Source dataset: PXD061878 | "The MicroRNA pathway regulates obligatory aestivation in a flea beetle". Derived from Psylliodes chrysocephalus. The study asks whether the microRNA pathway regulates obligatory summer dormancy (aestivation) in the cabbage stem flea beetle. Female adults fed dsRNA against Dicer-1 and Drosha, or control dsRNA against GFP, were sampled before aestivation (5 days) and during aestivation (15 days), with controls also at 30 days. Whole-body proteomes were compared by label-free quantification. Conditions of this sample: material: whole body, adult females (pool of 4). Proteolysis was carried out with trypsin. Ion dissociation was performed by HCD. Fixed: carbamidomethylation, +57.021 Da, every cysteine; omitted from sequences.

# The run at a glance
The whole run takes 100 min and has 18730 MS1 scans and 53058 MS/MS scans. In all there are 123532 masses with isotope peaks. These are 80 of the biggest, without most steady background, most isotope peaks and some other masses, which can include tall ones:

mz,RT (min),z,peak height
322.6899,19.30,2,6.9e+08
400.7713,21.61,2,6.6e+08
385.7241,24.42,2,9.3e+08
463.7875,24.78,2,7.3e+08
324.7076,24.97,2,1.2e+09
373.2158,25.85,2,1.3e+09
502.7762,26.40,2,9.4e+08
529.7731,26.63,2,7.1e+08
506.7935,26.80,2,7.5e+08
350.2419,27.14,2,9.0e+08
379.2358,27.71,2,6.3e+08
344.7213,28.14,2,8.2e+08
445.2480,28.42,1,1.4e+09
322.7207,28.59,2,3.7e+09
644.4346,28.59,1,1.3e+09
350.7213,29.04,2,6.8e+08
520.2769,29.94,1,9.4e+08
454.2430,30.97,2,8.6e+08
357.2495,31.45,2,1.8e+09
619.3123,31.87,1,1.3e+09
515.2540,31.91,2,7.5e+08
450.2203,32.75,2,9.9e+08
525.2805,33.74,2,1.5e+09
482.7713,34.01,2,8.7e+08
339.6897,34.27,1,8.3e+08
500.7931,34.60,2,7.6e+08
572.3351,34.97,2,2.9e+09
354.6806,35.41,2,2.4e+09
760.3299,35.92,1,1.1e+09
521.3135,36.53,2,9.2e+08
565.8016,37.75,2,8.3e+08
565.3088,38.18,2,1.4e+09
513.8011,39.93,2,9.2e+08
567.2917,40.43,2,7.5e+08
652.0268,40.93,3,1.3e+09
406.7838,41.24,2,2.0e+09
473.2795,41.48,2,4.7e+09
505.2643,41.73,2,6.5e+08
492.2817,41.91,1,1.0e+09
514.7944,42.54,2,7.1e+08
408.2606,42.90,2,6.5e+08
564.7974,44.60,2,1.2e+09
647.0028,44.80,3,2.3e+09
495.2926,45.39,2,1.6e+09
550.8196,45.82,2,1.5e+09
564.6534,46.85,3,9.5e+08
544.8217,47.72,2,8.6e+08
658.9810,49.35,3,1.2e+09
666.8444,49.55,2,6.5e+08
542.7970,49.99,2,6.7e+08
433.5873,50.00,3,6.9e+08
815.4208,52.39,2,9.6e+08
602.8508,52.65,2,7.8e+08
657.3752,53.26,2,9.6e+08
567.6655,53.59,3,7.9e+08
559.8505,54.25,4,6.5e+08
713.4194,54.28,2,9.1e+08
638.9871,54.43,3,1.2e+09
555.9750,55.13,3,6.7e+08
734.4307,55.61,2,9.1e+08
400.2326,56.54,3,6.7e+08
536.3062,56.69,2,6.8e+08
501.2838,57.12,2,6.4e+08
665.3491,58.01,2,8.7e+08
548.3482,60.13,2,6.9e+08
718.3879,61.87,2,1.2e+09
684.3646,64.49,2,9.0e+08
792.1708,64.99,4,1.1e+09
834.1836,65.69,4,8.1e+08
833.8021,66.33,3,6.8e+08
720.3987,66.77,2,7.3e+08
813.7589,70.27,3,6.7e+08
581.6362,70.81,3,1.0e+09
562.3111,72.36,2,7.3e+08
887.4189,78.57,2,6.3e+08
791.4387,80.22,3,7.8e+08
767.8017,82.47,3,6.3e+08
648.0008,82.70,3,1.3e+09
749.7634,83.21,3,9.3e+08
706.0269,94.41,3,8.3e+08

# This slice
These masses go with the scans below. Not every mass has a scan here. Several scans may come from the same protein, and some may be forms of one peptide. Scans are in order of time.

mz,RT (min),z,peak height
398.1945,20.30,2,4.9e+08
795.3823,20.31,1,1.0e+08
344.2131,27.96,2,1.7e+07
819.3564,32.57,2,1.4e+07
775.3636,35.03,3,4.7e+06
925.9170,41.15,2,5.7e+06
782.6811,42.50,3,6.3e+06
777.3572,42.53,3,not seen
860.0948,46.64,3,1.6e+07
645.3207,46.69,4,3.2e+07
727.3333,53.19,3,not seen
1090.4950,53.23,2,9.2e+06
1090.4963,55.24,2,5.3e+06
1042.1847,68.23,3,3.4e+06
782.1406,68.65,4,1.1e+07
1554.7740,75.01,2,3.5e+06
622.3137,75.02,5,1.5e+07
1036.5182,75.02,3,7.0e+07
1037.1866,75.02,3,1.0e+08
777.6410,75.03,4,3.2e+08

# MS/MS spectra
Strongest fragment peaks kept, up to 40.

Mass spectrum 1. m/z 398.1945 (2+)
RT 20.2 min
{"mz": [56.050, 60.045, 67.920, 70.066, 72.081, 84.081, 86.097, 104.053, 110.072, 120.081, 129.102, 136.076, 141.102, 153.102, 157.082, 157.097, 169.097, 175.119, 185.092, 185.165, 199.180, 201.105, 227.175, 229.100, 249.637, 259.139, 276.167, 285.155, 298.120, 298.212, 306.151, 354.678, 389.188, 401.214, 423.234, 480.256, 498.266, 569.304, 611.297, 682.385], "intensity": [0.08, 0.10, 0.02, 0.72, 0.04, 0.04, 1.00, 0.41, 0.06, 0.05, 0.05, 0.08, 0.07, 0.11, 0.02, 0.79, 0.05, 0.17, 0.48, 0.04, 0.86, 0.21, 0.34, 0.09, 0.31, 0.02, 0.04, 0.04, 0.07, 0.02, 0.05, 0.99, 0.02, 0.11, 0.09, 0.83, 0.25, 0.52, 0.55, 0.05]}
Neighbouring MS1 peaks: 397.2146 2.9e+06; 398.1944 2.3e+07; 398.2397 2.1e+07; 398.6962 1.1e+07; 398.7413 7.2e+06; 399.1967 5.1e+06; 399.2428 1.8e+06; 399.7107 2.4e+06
Ions assigned:
354.678: y6²⁺
480.256: y4
157.097: a2
70.066: immonium P
611.297: y5
185.092: b2
104.053: immonium M
201.105: int PM-CO
175.119: y1
60.045: a1
229.100: int PM
423.234: y3
298.120: b3-H2O
120.081: immonium F
306.151: y5²⁺
276.167: y2
259.139: y2-NH3
389.188: precursor-H2O²⁺
Proposed peptide: SPMGFTR
Conf.: 99%
From: Uncharacterized protein (PSYICH_LOCUS1754, A0A9P0CJC7)

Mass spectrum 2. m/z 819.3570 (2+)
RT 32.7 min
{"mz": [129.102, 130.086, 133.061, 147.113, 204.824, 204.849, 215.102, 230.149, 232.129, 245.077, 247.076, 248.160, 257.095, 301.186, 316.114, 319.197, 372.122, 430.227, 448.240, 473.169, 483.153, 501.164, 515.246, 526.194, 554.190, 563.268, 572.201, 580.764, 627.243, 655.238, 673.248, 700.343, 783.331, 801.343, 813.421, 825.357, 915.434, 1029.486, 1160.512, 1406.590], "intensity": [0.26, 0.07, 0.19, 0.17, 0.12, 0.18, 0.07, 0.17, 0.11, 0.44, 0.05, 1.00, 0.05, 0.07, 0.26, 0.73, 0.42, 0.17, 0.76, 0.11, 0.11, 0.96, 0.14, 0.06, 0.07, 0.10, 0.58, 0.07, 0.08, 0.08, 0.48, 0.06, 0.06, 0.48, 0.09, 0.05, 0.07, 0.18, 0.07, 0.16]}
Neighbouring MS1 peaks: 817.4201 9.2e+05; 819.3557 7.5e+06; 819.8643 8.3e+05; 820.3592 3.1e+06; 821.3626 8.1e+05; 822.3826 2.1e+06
Ions assigned:
133.061: y1
1029.486: b9
1406.590: b12
515.246: b9²⁺
232.129: y2
215.102: y2-NH3
580.764: b10²⁺
915.434: b8
1160.512: b10
700.343: b6
Proposed peptide: KVEVDETNNMMDVN
Conf.: 90%
From: Uncharacterized protein (PSYICH_LOCUS1754, A0A9P0CJC7)

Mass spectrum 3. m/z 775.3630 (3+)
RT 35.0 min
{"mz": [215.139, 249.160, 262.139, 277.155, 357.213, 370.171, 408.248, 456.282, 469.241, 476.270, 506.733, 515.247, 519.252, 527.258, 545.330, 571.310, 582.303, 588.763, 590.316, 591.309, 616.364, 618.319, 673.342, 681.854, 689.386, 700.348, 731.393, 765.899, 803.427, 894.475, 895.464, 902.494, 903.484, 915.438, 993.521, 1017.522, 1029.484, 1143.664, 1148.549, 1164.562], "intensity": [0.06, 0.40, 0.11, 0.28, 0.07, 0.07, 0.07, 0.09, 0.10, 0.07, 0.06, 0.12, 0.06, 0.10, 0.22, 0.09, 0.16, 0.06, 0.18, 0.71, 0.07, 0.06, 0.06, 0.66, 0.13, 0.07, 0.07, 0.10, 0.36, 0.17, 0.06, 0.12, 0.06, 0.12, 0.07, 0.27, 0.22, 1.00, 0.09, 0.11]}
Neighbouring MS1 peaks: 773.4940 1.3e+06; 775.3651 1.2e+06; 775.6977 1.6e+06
Compared with scan 2, this peptide measures about 686.37 Da heavier. Shared peaks include that scan's b6, b8, b9 and b9²⁺.
Ions assigned:
803.427: y7
277.155: b5-H2O²⁺
1017.522: y9
1029.484: b9
590.316: y5
689.386: y6
902.494: y8
515.247: b9²⁺
915.438: b8
262.139: y2
1148.549: y10
456.282: b4
571.310: b5
476.270: y4
357.213: b3
700.348: b6
588.763: b10²⁺
506.733: b9-NH3²⁺
Proposed peptide: KVEVDETNNM(ox)MDVNVNTLDK
Conf.: 80%
Could also be: KVEVDETNNMM(ox)DVNVNTLDK, probability 20%
Same sequence; the site is what is uncertain.
From: Uncharacterized protein (PSYICH_LOCUS1754, A0A9P0CJC7)

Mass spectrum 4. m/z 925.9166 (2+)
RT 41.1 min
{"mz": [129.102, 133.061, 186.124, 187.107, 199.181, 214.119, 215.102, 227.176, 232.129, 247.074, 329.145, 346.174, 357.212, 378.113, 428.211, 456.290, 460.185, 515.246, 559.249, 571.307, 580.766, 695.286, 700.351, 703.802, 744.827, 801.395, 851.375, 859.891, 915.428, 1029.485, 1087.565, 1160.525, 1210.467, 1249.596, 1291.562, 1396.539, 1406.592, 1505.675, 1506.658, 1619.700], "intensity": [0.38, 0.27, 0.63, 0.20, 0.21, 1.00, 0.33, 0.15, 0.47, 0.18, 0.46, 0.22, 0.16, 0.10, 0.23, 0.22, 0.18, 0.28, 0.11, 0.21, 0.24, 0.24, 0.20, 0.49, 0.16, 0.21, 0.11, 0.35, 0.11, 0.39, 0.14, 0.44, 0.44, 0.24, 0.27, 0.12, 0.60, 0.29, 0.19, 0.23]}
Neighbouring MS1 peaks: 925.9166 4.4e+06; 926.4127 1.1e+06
Relative to scan 2, the neutral mass is about 213.12 Da heavier. Recurring here: that scan's b8, b9, b9²⁺, b10, b10²⁺, b12, y1 and y2.
Ions assigned:
214.119: y2-H2O
1406.592: b12
703.802: b12²⁺
232.129: y2
329.145: y3-NH3
1160.525: b10
1029.485: b9
859.891: b15²⁺
215.102: y2-NH3
1505.675: b13
515.246: b9²⁺
133.061: y1
1291.562: b11
695.286: b12-NH3²⁺
580.766: b10²⁺
1619.700: b14
428.211: y4-NH3
346.174: y3
571.307: b5
801.395: b7
700.351: b6
247.074: int MD
460.185: int MDVN
744.827: b13-NH3²⁺
357.212: b3
915.428: b8
851.375: b15-NH3²⁺
378.113: int MMD
Proposed peptide: KVEVDETNNMMDVNVN
Conf.: 99%
From: Uncharacterized protein (PSYICH_LOCUS1754, A0A9P0CJC7)

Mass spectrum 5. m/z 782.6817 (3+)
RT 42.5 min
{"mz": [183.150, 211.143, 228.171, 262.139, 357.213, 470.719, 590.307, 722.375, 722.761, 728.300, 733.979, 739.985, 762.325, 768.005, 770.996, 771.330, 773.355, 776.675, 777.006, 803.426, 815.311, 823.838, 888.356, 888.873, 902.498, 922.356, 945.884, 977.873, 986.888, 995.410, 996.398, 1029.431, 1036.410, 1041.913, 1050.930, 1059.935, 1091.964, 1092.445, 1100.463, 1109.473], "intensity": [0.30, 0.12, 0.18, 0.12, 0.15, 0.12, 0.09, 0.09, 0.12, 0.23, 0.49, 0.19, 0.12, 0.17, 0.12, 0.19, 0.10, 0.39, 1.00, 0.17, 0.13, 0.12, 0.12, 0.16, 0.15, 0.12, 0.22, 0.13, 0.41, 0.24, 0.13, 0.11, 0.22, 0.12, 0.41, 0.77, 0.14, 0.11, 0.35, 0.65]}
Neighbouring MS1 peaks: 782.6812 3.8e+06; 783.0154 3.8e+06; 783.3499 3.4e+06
Ions assigned:
777.006: precursor-NH3³⁺
1059.935: y18²⁺
1109.473: y19²⁺
1050.930: y18-H2O²⁺
986.888: y17-NH3²⁺
776.675: precursor-H2O³⁺
1100.463: b19²⁺
995.410: y17²⁺
945.884: y16²⁺
739.985: y19³⁺
228.171: b2
803.426: y7
902.498: y8
357.213: b3
1091.964: b19-NH3²⁺
262.139: y2
823.838: y14²⁺
722.761: b12²⁺
888.356: y15²⁺
211.143: b2-NH3
590.307: y5
Proposed peptide: KVEVDETNNMMDVNVNTLDK + a calcium ion in place of two protons (+37.947 Da) (site open)
Conf.: 90%
From: Uncharacterized protein (PSYICH_LOCUS1754, A0A9P0CJC7)

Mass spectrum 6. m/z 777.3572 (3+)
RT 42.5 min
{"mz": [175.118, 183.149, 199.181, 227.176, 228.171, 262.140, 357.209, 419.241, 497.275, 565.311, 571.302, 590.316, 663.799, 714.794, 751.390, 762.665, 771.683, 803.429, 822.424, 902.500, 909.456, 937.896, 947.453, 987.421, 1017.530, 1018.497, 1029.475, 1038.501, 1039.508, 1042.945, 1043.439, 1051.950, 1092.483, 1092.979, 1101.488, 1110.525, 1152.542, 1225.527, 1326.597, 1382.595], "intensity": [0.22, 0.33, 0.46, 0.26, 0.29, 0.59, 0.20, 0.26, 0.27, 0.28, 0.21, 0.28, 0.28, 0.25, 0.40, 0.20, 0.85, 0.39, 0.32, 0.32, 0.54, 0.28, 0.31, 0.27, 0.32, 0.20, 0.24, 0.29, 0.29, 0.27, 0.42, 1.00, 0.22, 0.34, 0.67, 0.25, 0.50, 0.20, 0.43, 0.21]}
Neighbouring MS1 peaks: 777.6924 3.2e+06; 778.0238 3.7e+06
Relative to scan 5, this peptide measures about 15.97 Da lighter. Recurring here: that scan's b2, b3, y2, y5, y7 and y8. Shifted by that mass, divided by the ion's charge: that scan's b19²⁺ to 1092.483, y16²⁺ to 937.896, y17²⁺ to 987.421, y18²⁺ to 1051.950, y19²⁺ to 1101.488.
Ions assigned:
1051.950: y18²⁺
771.683: precursor-NH3³⁺
1101.488: y19²⁺
262.140: y2
1152.542: y10-H2O
1043.439: y18-NH3²⁺
803.429: y7
1092.979: y19-NH3²⁺
902.500: y8
1039.508: y9
228.171: b2
590.316: y5
937.896: y16²⁺
1042.945: y18-H2O²⁺
987.421: y17²⁺
714.794: b12²⁺
1029.475: b9
1092.483: b19²⁺
571.302: b5
357.209: b3
Proposed peptide: KVEVDETNNMMDVNVNTLDK and a sodium ion in place of a proton (+21.982 Da), position not fixed by the fragments
Conf.: 90%
From: Uncharacterized protein (PSYICH_LOCUS1754, A0A9P0CJC7)

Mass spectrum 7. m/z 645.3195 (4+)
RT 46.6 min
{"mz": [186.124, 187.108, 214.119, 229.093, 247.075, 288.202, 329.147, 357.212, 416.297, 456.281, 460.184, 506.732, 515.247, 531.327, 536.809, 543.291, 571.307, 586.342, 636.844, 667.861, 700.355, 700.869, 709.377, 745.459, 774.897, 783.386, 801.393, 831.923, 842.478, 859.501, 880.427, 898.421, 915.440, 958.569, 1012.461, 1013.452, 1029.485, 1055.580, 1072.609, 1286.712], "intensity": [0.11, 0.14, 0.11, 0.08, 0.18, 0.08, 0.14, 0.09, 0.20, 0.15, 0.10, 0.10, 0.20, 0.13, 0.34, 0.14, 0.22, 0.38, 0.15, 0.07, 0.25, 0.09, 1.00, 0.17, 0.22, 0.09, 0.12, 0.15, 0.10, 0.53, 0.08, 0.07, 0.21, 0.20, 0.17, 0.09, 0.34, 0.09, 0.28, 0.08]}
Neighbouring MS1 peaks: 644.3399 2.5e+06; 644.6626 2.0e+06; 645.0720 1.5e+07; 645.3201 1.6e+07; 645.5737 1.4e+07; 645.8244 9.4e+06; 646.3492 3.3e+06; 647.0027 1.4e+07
Ions assigned:
709.377: y12²⁺
859.501: y7
586.342: y10²⁺
536.809: y9²⁺
1029.485: b9
1072.609: y9
700.355: b6
774.897: y13²⁺
571.307: b5
915.440: b8
958.569: y8
416.297: y3
515.247: b9²⁺
247.075: int MD
745.459: y6
1012.461: b9-NH3
831.923: y14²⁺
456.281: b4
329.147: int DVN
531.327: y4
801.393: b7
186.124: int VN-CO
214.119: int VN
842.478: y7-NH3
506.732: b9-NH3²⁺
460.184: int MDVN
1055.580: y9-NH3
700.869: y12-NH3²⁺
357.212: b3
783.386: b7-H2O
880.427: y15-NH3²⁺
1286.712: y11
229.093: int NN
288.202: y2
898.421: b8-NH3
Proposed peptide: KVEVDETNNMMDVNVNTLDKLR via the M+1 peak
Conf.: 99%
From: Uncharacterized protein (PSYICH_LOCUS1754, A0A9P0CJC7)

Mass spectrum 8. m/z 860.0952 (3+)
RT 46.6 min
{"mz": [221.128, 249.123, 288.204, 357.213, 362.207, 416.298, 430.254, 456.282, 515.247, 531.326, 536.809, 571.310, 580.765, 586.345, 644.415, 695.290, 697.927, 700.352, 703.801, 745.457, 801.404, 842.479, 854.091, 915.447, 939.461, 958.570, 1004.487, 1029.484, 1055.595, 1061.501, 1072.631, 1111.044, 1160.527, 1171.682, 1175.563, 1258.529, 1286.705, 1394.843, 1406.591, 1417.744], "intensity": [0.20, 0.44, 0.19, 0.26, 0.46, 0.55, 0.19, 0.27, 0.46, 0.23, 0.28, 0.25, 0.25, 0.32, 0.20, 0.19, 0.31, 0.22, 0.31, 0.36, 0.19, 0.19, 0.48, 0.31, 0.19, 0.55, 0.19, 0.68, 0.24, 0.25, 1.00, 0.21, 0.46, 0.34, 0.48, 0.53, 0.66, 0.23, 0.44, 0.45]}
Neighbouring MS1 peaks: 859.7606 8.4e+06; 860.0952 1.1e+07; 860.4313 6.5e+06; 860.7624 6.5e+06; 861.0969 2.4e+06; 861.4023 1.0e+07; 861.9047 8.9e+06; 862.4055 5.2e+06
Ions assigned:
1029.484: b9
1286.705: y11
958.570: y8
416.298: y3
1175.563: y20²⁺
854.091: precursor-NH3³⁺
515.247: b9²⁺
1160.527: b10
1417.744: y12
1406.591: b12
745.457: y6
1171.682: y10
586.345: y10²⁺
915.447: b8
703.801: b12²⁺
536.809: y9²⁺
456.282: b4
357.213: b3
571.310: b5
580.765: b10²⁺
1061.501: y18²⁺
1055.595: y9-NH3
531.326: y4
700.352: b6
1111.044: y19²⁺
644.415: y5
430.254: y7²⁺
695.290: b12-NH3²⁺
842.479: y7-NH3
939.461: y16²⁺
801.404: b7
288.204: y2
Proposed peptide: KVEVDETNNMMDVNVNTLDKLR via the M+1 peak
Conf.: 99%
From: Uncharacterized protein (PSYICH_LOCUS1754, A0A9P0CJC7)

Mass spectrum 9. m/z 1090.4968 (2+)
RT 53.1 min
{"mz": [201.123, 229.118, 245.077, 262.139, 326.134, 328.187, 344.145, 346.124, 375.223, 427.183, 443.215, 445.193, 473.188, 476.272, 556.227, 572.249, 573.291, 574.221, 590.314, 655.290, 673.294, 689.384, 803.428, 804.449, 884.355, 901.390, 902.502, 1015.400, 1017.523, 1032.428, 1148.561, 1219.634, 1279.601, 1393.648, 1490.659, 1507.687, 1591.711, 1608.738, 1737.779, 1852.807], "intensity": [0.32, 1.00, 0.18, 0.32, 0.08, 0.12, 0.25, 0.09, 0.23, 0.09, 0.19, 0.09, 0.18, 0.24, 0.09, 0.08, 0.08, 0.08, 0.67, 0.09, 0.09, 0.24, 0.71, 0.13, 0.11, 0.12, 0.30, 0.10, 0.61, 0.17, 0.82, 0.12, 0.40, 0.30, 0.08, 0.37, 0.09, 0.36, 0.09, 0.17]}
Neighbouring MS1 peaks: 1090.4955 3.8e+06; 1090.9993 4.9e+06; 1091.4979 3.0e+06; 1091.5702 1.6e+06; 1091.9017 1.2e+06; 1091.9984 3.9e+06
Relative to scan 6, the neutral mass is about 150.07 Da lighter. The peaks in common include scan 6's y2, y5, y7 and y8.
Ions assigned:
229.118: b2
1148.561: y10
803.428: y7
590.314: y5
1017.523: y9
1279.601: y11
1507.687: y13
1608.738: y14
262.139: y2
201.123: a2
902.502: y8
1393.648: y12
344.145: int EVD
476.272: y4
689.384: y6
375.223: y3
443.215: b4
473.188: int EVDE
245.077: int DE
1032.428: b9
1852.807: y16
901.390: b8
328.187: b3
884.355: b8-NH3
1015.400: b9-NH3
1591.711: y14-NH3
445.193: int VDET
1737.779: y15
655.290: b6-H2O
346.124: int DET
1490.659: y13-NH3
326.134: int EVD-H2O
573.291: y5-NH3
Proposed peptide: VEVDETNNMMDVNVNTLDK
Conf.: 99%
From: Uncharacterized protein (PSYICH_LOCUS1754, A0A9P0CJC7)

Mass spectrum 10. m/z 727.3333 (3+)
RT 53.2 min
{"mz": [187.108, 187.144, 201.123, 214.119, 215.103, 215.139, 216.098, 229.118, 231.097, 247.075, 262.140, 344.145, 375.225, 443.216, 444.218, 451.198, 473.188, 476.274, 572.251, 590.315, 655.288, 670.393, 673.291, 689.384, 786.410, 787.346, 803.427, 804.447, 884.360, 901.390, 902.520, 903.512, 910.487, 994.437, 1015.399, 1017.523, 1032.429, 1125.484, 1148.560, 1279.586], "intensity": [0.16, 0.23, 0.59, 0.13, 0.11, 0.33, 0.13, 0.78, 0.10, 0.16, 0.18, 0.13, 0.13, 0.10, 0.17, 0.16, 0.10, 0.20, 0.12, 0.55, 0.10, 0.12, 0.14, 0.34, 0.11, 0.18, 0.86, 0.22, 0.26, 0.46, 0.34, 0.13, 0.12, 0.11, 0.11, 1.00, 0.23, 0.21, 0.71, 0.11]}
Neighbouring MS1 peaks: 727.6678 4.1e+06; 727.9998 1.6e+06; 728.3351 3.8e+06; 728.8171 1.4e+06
Same neutral mass as scan 9, at another charge and at about the same time. The peaks in common include that scan's y2, y3, y4, y5, y6, y7, y9 and y10.
Ions assigned:
1017.523: y9
803.427: y7
229.118: b2
1148.560: y10
201.123: a2
590.315: y5
901.390: b8
689.384: y6
215.139: int TL
884.360: b8-NH3
187.144: int TL-CO
1032.429: b9
476.274: y4
262.140: y2
787.346: b7
247.075: int MD
187.108: int VD-CO
216.098: int TN
375.225: y3
214.119: int VN
344.145: int EVD
572.251: b5
1015.399: b9-NH3
215.103: int VD
231.097: int ET
473.188: int EVDE
655.288: b6-H2O
443.216: b4
Proposed peptide: VEVDETNNMMDVNVNTLDK
Conf.: 99%
From: Uncharacterized protein (PSYICH_LOCUS1754, A0A9P0CJC7)

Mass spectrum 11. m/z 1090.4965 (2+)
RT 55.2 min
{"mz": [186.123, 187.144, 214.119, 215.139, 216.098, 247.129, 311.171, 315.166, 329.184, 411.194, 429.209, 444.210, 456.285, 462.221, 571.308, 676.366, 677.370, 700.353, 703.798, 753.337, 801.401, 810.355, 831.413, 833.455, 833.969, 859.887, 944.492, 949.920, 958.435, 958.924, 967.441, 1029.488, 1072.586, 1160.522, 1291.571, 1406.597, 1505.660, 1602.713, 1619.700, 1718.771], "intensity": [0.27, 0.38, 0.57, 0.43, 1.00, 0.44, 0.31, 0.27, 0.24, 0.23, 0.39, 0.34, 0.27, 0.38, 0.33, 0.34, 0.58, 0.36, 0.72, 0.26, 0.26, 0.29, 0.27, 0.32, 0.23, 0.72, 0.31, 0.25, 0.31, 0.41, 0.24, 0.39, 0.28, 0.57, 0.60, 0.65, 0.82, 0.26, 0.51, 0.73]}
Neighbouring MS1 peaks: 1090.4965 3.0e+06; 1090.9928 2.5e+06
Against scan 4, the neutral mass is about 329.16 Da heavier. The peaks in common include that scan's b9, b10, b11, b12, b12²⁺, b13, b14 and b15²⁺. Shifted by that mass: that scan's y1 to 462.221 (y4 here).
Ions assigned:
216.098: int TN
1505.660: b13
1718.771: b15
859.887: b15²⁺
703.798: b12²⁺
1406.597: b12
1291.571: b11
214.119: int VN
1160.522: b10
1619.700: b14
247.129: y2
215.139: int TL
958.924: b17-NH3²⁺
429.209: int NVNT
1029.488: b9
187.144: int TL-CO
462.221: y4
700.353: b6
444.210: y4-H2O
571.308: b5
311.171: int NTL-H2O
958.435: b17-H2O²⁺
810.355: b14²⁺
186.123: int VN-CO
315.166: int VNT
456.285: b4
753.337: b13²⁺
801.401: b7
329.184: int NTL
967.441: b17²⁺
Proposed peptide: KVEVDETNNMMDVNVNTLD
Conf.: 99%
From: Uncharacterized protein (PSYICH_LOCUS1754, A0A9P0CJC7)

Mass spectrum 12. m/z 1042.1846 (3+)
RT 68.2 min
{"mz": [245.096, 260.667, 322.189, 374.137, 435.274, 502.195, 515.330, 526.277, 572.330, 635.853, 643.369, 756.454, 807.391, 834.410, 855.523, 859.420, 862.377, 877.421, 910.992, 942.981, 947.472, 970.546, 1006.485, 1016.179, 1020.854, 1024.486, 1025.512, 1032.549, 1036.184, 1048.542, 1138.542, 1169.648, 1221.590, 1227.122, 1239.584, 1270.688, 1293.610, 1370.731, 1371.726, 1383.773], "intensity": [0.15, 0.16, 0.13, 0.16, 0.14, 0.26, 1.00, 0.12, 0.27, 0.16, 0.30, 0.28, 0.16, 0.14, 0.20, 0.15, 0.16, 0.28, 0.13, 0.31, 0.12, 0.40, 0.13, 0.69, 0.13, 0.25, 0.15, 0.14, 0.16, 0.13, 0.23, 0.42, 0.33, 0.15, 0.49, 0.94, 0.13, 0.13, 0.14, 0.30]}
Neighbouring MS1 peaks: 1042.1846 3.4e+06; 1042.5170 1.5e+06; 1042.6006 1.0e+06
Ions assigned:
1270.688: y11
1239.584: b10
1169.648: y10
970.546: y8
1221.590: b10-H2O
942.981: y16²⁺
643.369: y5
1383.773: y12
756.454: y6
877.421: b7
572.330: y4
502.195: int PM(ox)EQ
1024.486: b8
1138.542: b9
855.523: y7
1036.184: precursor-NH3³⁺
635.853: y11²⁺
862.377: b14-NH3²⁺
374.137: int PM(ox)E
245.096: int PM(ox)
859.420: b7-H2O
435.274: y3
1006.485: b8-H2O
910.992: y16-CH4SO²⁺
322.189: y2
526.277: b4
Proposed peptide: LFQHSTYFNTPM(ox)EQITQADVLAHLFR via the M+1 peak
Conf.: 98%
From: Uncharacterized protein (PSYICH_LOCUS1754, A0A9P0CJC7)

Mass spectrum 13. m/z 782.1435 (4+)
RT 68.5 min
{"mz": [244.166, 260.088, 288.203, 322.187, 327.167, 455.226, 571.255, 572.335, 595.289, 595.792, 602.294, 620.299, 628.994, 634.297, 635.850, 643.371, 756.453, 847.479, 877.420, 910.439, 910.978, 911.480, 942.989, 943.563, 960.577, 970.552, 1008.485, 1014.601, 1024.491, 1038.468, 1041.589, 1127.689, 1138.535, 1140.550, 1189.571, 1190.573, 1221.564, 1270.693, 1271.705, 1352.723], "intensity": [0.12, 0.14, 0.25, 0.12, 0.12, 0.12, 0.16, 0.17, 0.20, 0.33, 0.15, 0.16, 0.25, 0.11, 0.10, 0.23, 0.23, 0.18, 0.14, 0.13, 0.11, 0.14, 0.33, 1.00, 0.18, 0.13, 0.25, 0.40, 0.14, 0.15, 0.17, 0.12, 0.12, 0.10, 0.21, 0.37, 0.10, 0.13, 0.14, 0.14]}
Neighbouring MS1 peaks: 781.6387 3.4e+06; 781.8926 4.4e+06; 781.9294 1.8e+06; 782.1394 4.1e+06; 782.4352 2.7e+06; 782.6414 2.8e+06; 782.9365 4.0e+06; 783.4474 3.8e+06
Ions assigned:
942.989: y16²⁺
628.994: y16³⁺
756.453: y6
643.371: y5
1041.589: y9
572.335: y4
620.299: b10²⁺
1024.491: b8
877.420: b7
1271.705: y11 isotope
970.552: y8
1270.693: y11
1138.535: b9
322.187: y2
635.850: y11²⁺
1221.564: b10-H2O
Proposed peptide: LFQHSTYFNTPM(ox)EQITQADVLAHLFR via the M+2 peak
Conf.: 90%
From: Uncharacterized protein (PSYICH_LOCUS1754, A0A9P0CJC7)

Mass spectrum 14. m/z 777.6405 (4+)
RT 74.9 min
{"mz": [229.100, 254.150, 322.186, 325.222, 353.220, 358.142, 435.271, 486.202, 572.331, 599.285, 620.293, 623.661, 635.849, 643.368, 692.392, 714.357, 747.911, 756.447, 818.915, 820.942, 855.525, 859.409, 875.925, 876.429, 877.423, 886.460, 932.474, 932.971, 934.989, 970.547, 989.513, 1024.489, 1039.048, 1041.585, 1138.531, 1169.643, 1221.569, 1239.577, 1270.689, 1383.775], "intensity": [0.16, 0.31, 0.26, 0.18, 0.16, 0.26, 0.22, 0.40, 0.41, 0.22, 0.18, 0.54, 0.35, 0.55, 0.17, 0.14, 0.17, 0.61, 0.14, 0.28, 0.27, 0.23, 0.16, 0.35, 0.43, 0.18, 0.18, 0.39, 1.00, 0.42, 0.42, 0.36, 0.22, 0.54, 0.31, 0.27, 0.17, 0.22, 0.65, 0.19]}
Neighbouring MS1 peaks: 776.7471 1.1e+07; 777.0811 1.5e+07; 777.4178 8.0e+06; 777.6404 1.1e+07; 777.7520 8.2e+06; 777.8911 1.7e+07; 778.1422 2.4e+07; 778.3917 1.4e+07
Ions assigned:
934.989: y16²⁺
1270.689: y11
756.447: y6
643.368: y5
1041.585: y9
623.661: y16³⁺
877.423: b7
970.547: y8
572.331: y4
486.202: int PMEQ
1024.489: b8
635.849: y11²⁺
1138.531: b9
820.942: y14²⁺
1169.643: y10
855.525: y7
322.186: y2
358.142: int PME
859.409: b7-H2O
599.285: int PMEQI
1239.577: b10
435.271: y3
1383.775: y12
620.293: b10²⁺
886.460: y15²⁺
692.392: y12²⁺
747.911: y13-NH3²⁺
1221.569: b10-H2O
229.100: int PM
714.357: b6
Proposed peptide: LFQHSTYFNTPMEQITQADVLAHLFR
Conf.: 99%
From: Uncharacterized protein (PSYICH_LOCUS1754, A0A9P0CJC7)

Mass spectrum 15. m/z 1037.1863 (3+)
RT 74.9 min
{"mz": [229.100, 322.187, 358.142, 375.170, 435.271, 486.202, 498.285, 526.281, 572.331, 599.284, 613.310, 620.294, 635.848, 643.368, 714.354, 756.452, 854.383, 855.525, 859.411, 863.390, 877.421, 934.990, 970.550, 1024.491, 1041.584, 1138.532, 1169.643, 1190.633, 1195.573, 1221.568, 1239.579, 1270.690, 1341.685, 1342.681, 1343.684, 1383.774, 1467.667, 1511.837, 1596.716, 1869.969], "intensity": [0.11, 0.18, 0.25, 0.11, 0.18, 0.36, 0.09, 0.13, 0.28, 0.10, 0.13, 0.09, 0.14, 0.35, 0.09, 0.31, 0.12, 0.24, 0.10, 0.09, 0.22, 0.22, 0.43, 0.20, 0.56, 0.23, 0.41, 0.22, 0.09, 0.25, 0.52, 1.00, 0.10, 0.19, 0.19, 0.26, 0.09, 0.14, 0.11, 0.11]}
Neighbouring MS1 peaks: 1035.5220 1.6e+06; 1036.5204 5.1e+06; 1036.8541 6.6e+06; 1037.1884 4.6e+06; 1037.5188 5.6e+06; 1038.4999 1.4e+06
Ions assigned:
1270.690: y11
1041.584: y9
1239.579: b10
970.550: y8
1169.643: y10
486.202: int PMEQ
643.368: y5
756.452: y6
572.331: y4
1383.774: y12
358.142: int PME
1221.568: b10-H2O
855.525: y7
1138.532: b9
934.990: y16²⁺
877.421: b7
1024.491: b8
322.187: y2
435.271: y3
1511.837: y13
635.848: y11²⁺
526.281: b4
613.310: b5
854.383: b14-NH3²⁺
1596.716: b13
229.100: int PM
599.284: int PMEQI
859.411: b7-H2O
498.285: a4
714.354: b6
1467.667: b12
620.294: b10²⁺
Proposed peptide: LFQHSTYFNTPMEQITQADVLAHLFR via the M+2 peak
Conf.: 99%
From: Uncharacterized protein (PSYICH_LOCUS1754, A0A9P0CJC7)

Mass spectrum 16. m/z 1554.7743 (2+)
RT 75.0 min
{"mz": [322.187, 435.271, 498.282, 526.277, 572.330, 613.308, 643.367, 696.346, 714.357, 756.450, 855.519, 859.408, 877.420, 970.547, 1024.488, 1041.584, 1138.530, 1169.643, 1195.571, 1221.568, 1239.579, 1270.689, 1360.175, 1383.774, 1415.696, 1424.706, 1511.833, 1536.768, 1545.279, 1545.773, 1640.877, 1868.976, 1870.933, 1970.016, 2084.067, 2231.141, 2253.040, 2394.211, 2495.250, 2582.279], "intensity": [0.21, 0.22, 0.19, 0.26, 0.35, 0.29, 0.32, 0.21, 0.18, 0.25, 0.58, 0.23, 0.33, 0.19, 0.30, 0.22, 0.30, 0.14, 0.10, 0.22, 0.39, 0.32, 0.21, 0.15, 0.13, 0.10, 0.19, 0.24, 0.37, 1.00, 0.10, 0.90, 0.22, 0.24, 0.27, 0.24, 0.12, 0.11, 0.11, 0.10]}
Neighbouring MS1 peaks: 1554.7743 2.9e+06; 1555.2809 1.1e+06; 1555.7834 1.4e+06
Ions assigned:
1545.773: precursor-NH3²⁺
1868.976: y16
855.519: y7
1239.579: b10
1545.279: precursor-H2O²⁺
572.330: y4
877.420: b7
1270.689: y11
643.367: y5
1138.530: b9
1024.488: b8
613.308: b5
2084.067: y18
526.277: b4
756.450: y6
2231.141: y19
1970.016: y17
859.408: b7-H2O
435.271: y3
1041.584: y9
1221.568: b10-H2O
1360.175: y23²⁺
322.187: y2
696.346: b6-H2O
970.547: y8
1511.833: y13
498.282: a4
714.357: b6
1383.774: y12
1169.643: y10
1415.696: y24-NH3²⁺
2253.040: b19
2394.211: y20
2495.250: y21
2582.279: y22
1640.877: y14
Proposed peptide: LFQHSTYFNTPMEQITQADVLAHLFR via the M+1 peak
Conf.: 99%
From: Uncharacterized protein (PSYICH_LOCUS1754, A0A9P0CJC7)

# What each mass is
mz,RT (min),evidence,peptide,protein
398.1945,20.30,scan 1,SPMGFTR,Uncharacterized protein (A0A9P0CJC7)
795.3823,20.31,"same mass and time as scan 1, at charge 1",SPMGFTR,Uncharacterized protein (A0A9P0CJC7)
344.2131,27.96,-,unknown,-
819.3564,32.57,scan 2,KVEVDETNNMMDVN,Uncharacterized protein (A0A9P0CJC7)
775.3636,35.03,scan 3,KVEVDETNNM(ox)MDVNVNTLDK (site uncertain),Uncharacterized protein (A0A9P0CJC7)
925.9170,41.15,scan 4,KVEVDETNNMMDVNVN,Uncharacterized protein (A0A9P0CJC7)
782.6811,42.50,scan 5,KVEVDETNNMMDVNVNTLDK with a calcium ion in place of two protons (+37.947 Da); the site is not settled,Uncharacterized protein (A0A9P0CJC7)
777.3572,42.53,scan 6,KVEVDETNNMMDVNVNTLDK with a sodium ion in place of a proton (+21.982 Da); the site is not settled,Uncharacterized protein (A0A9P0CJC7)
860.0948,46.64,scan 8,KVEVDETNNMMDVNVNTLDKLR via the M+1 peak,Uncharacterized protein (A0A9P0CJC7)
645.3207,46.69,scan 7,KVEVDETNNMMDVNVNTLDKLR via the M+1 peak,Uncharacterized protein (A0A9P0CJC7)
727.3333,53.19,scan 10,VEVDETNNMMDVNVNTLDK,Uncharacterized protein (A0A9P0CJC7)
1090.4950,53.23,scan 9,VEVDETNNMMDVNVNTLDK,Uncharacterized protein (A0A9P0CJC7)
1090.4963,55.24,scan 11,KVEVDETNNMMDVNVNTLD,Uncharacterized protein (A0A9P0CJC7)
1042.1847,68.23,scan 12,LFQHSTYFNTPM(ox)EQITQADVLAHLFR via the M+1 peak,Uncharacterized protein (A0A9P0CJC7)
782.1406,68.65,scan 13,LFQHSTYFNTPM(ox)EQITQADVLAHLFR via the M+2 peak,Uncharacterized protein (A0A9P0CJC7)
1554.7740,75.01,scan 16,LFQHSTYFNTPMEQITQADVLAHLFR via the M+1 peak,Uncharacterized protein (A0A9P0CJC7)
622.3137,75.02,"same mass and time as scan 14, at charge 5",LFQHSTYFNTPMEQITQADVLAHLFR,Uncharacterized protein (A0A9P0CJC7)
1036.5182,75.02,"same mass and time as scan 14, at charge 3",LFQHSTYFNTPMEQITQADVLAHLFR,Uncharacterized protein (A0A9P0CJC7)
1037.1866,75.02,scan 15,LFQHSTYFNTPMEQITQADVLAHLFR via the M+2 peak,Uncharacterized protein (A0A9P0CJC7)
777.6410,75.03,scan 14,LFQHSTYFNTPMEQITQADVLAHLFR,Uncharacterized protein (A0A9P0CJC7)

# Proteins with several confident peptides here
- Scans 1, 2, 3, 4, 5, 6, 7, 8, 9, 10, 11, 12, 13, 14, 15 and 16: 8 peptides of Uncharacterized protein (PSYICH_LOCUS1754, A0A9P0CJC7). These scans cover residues 60-114 of its 466 residues.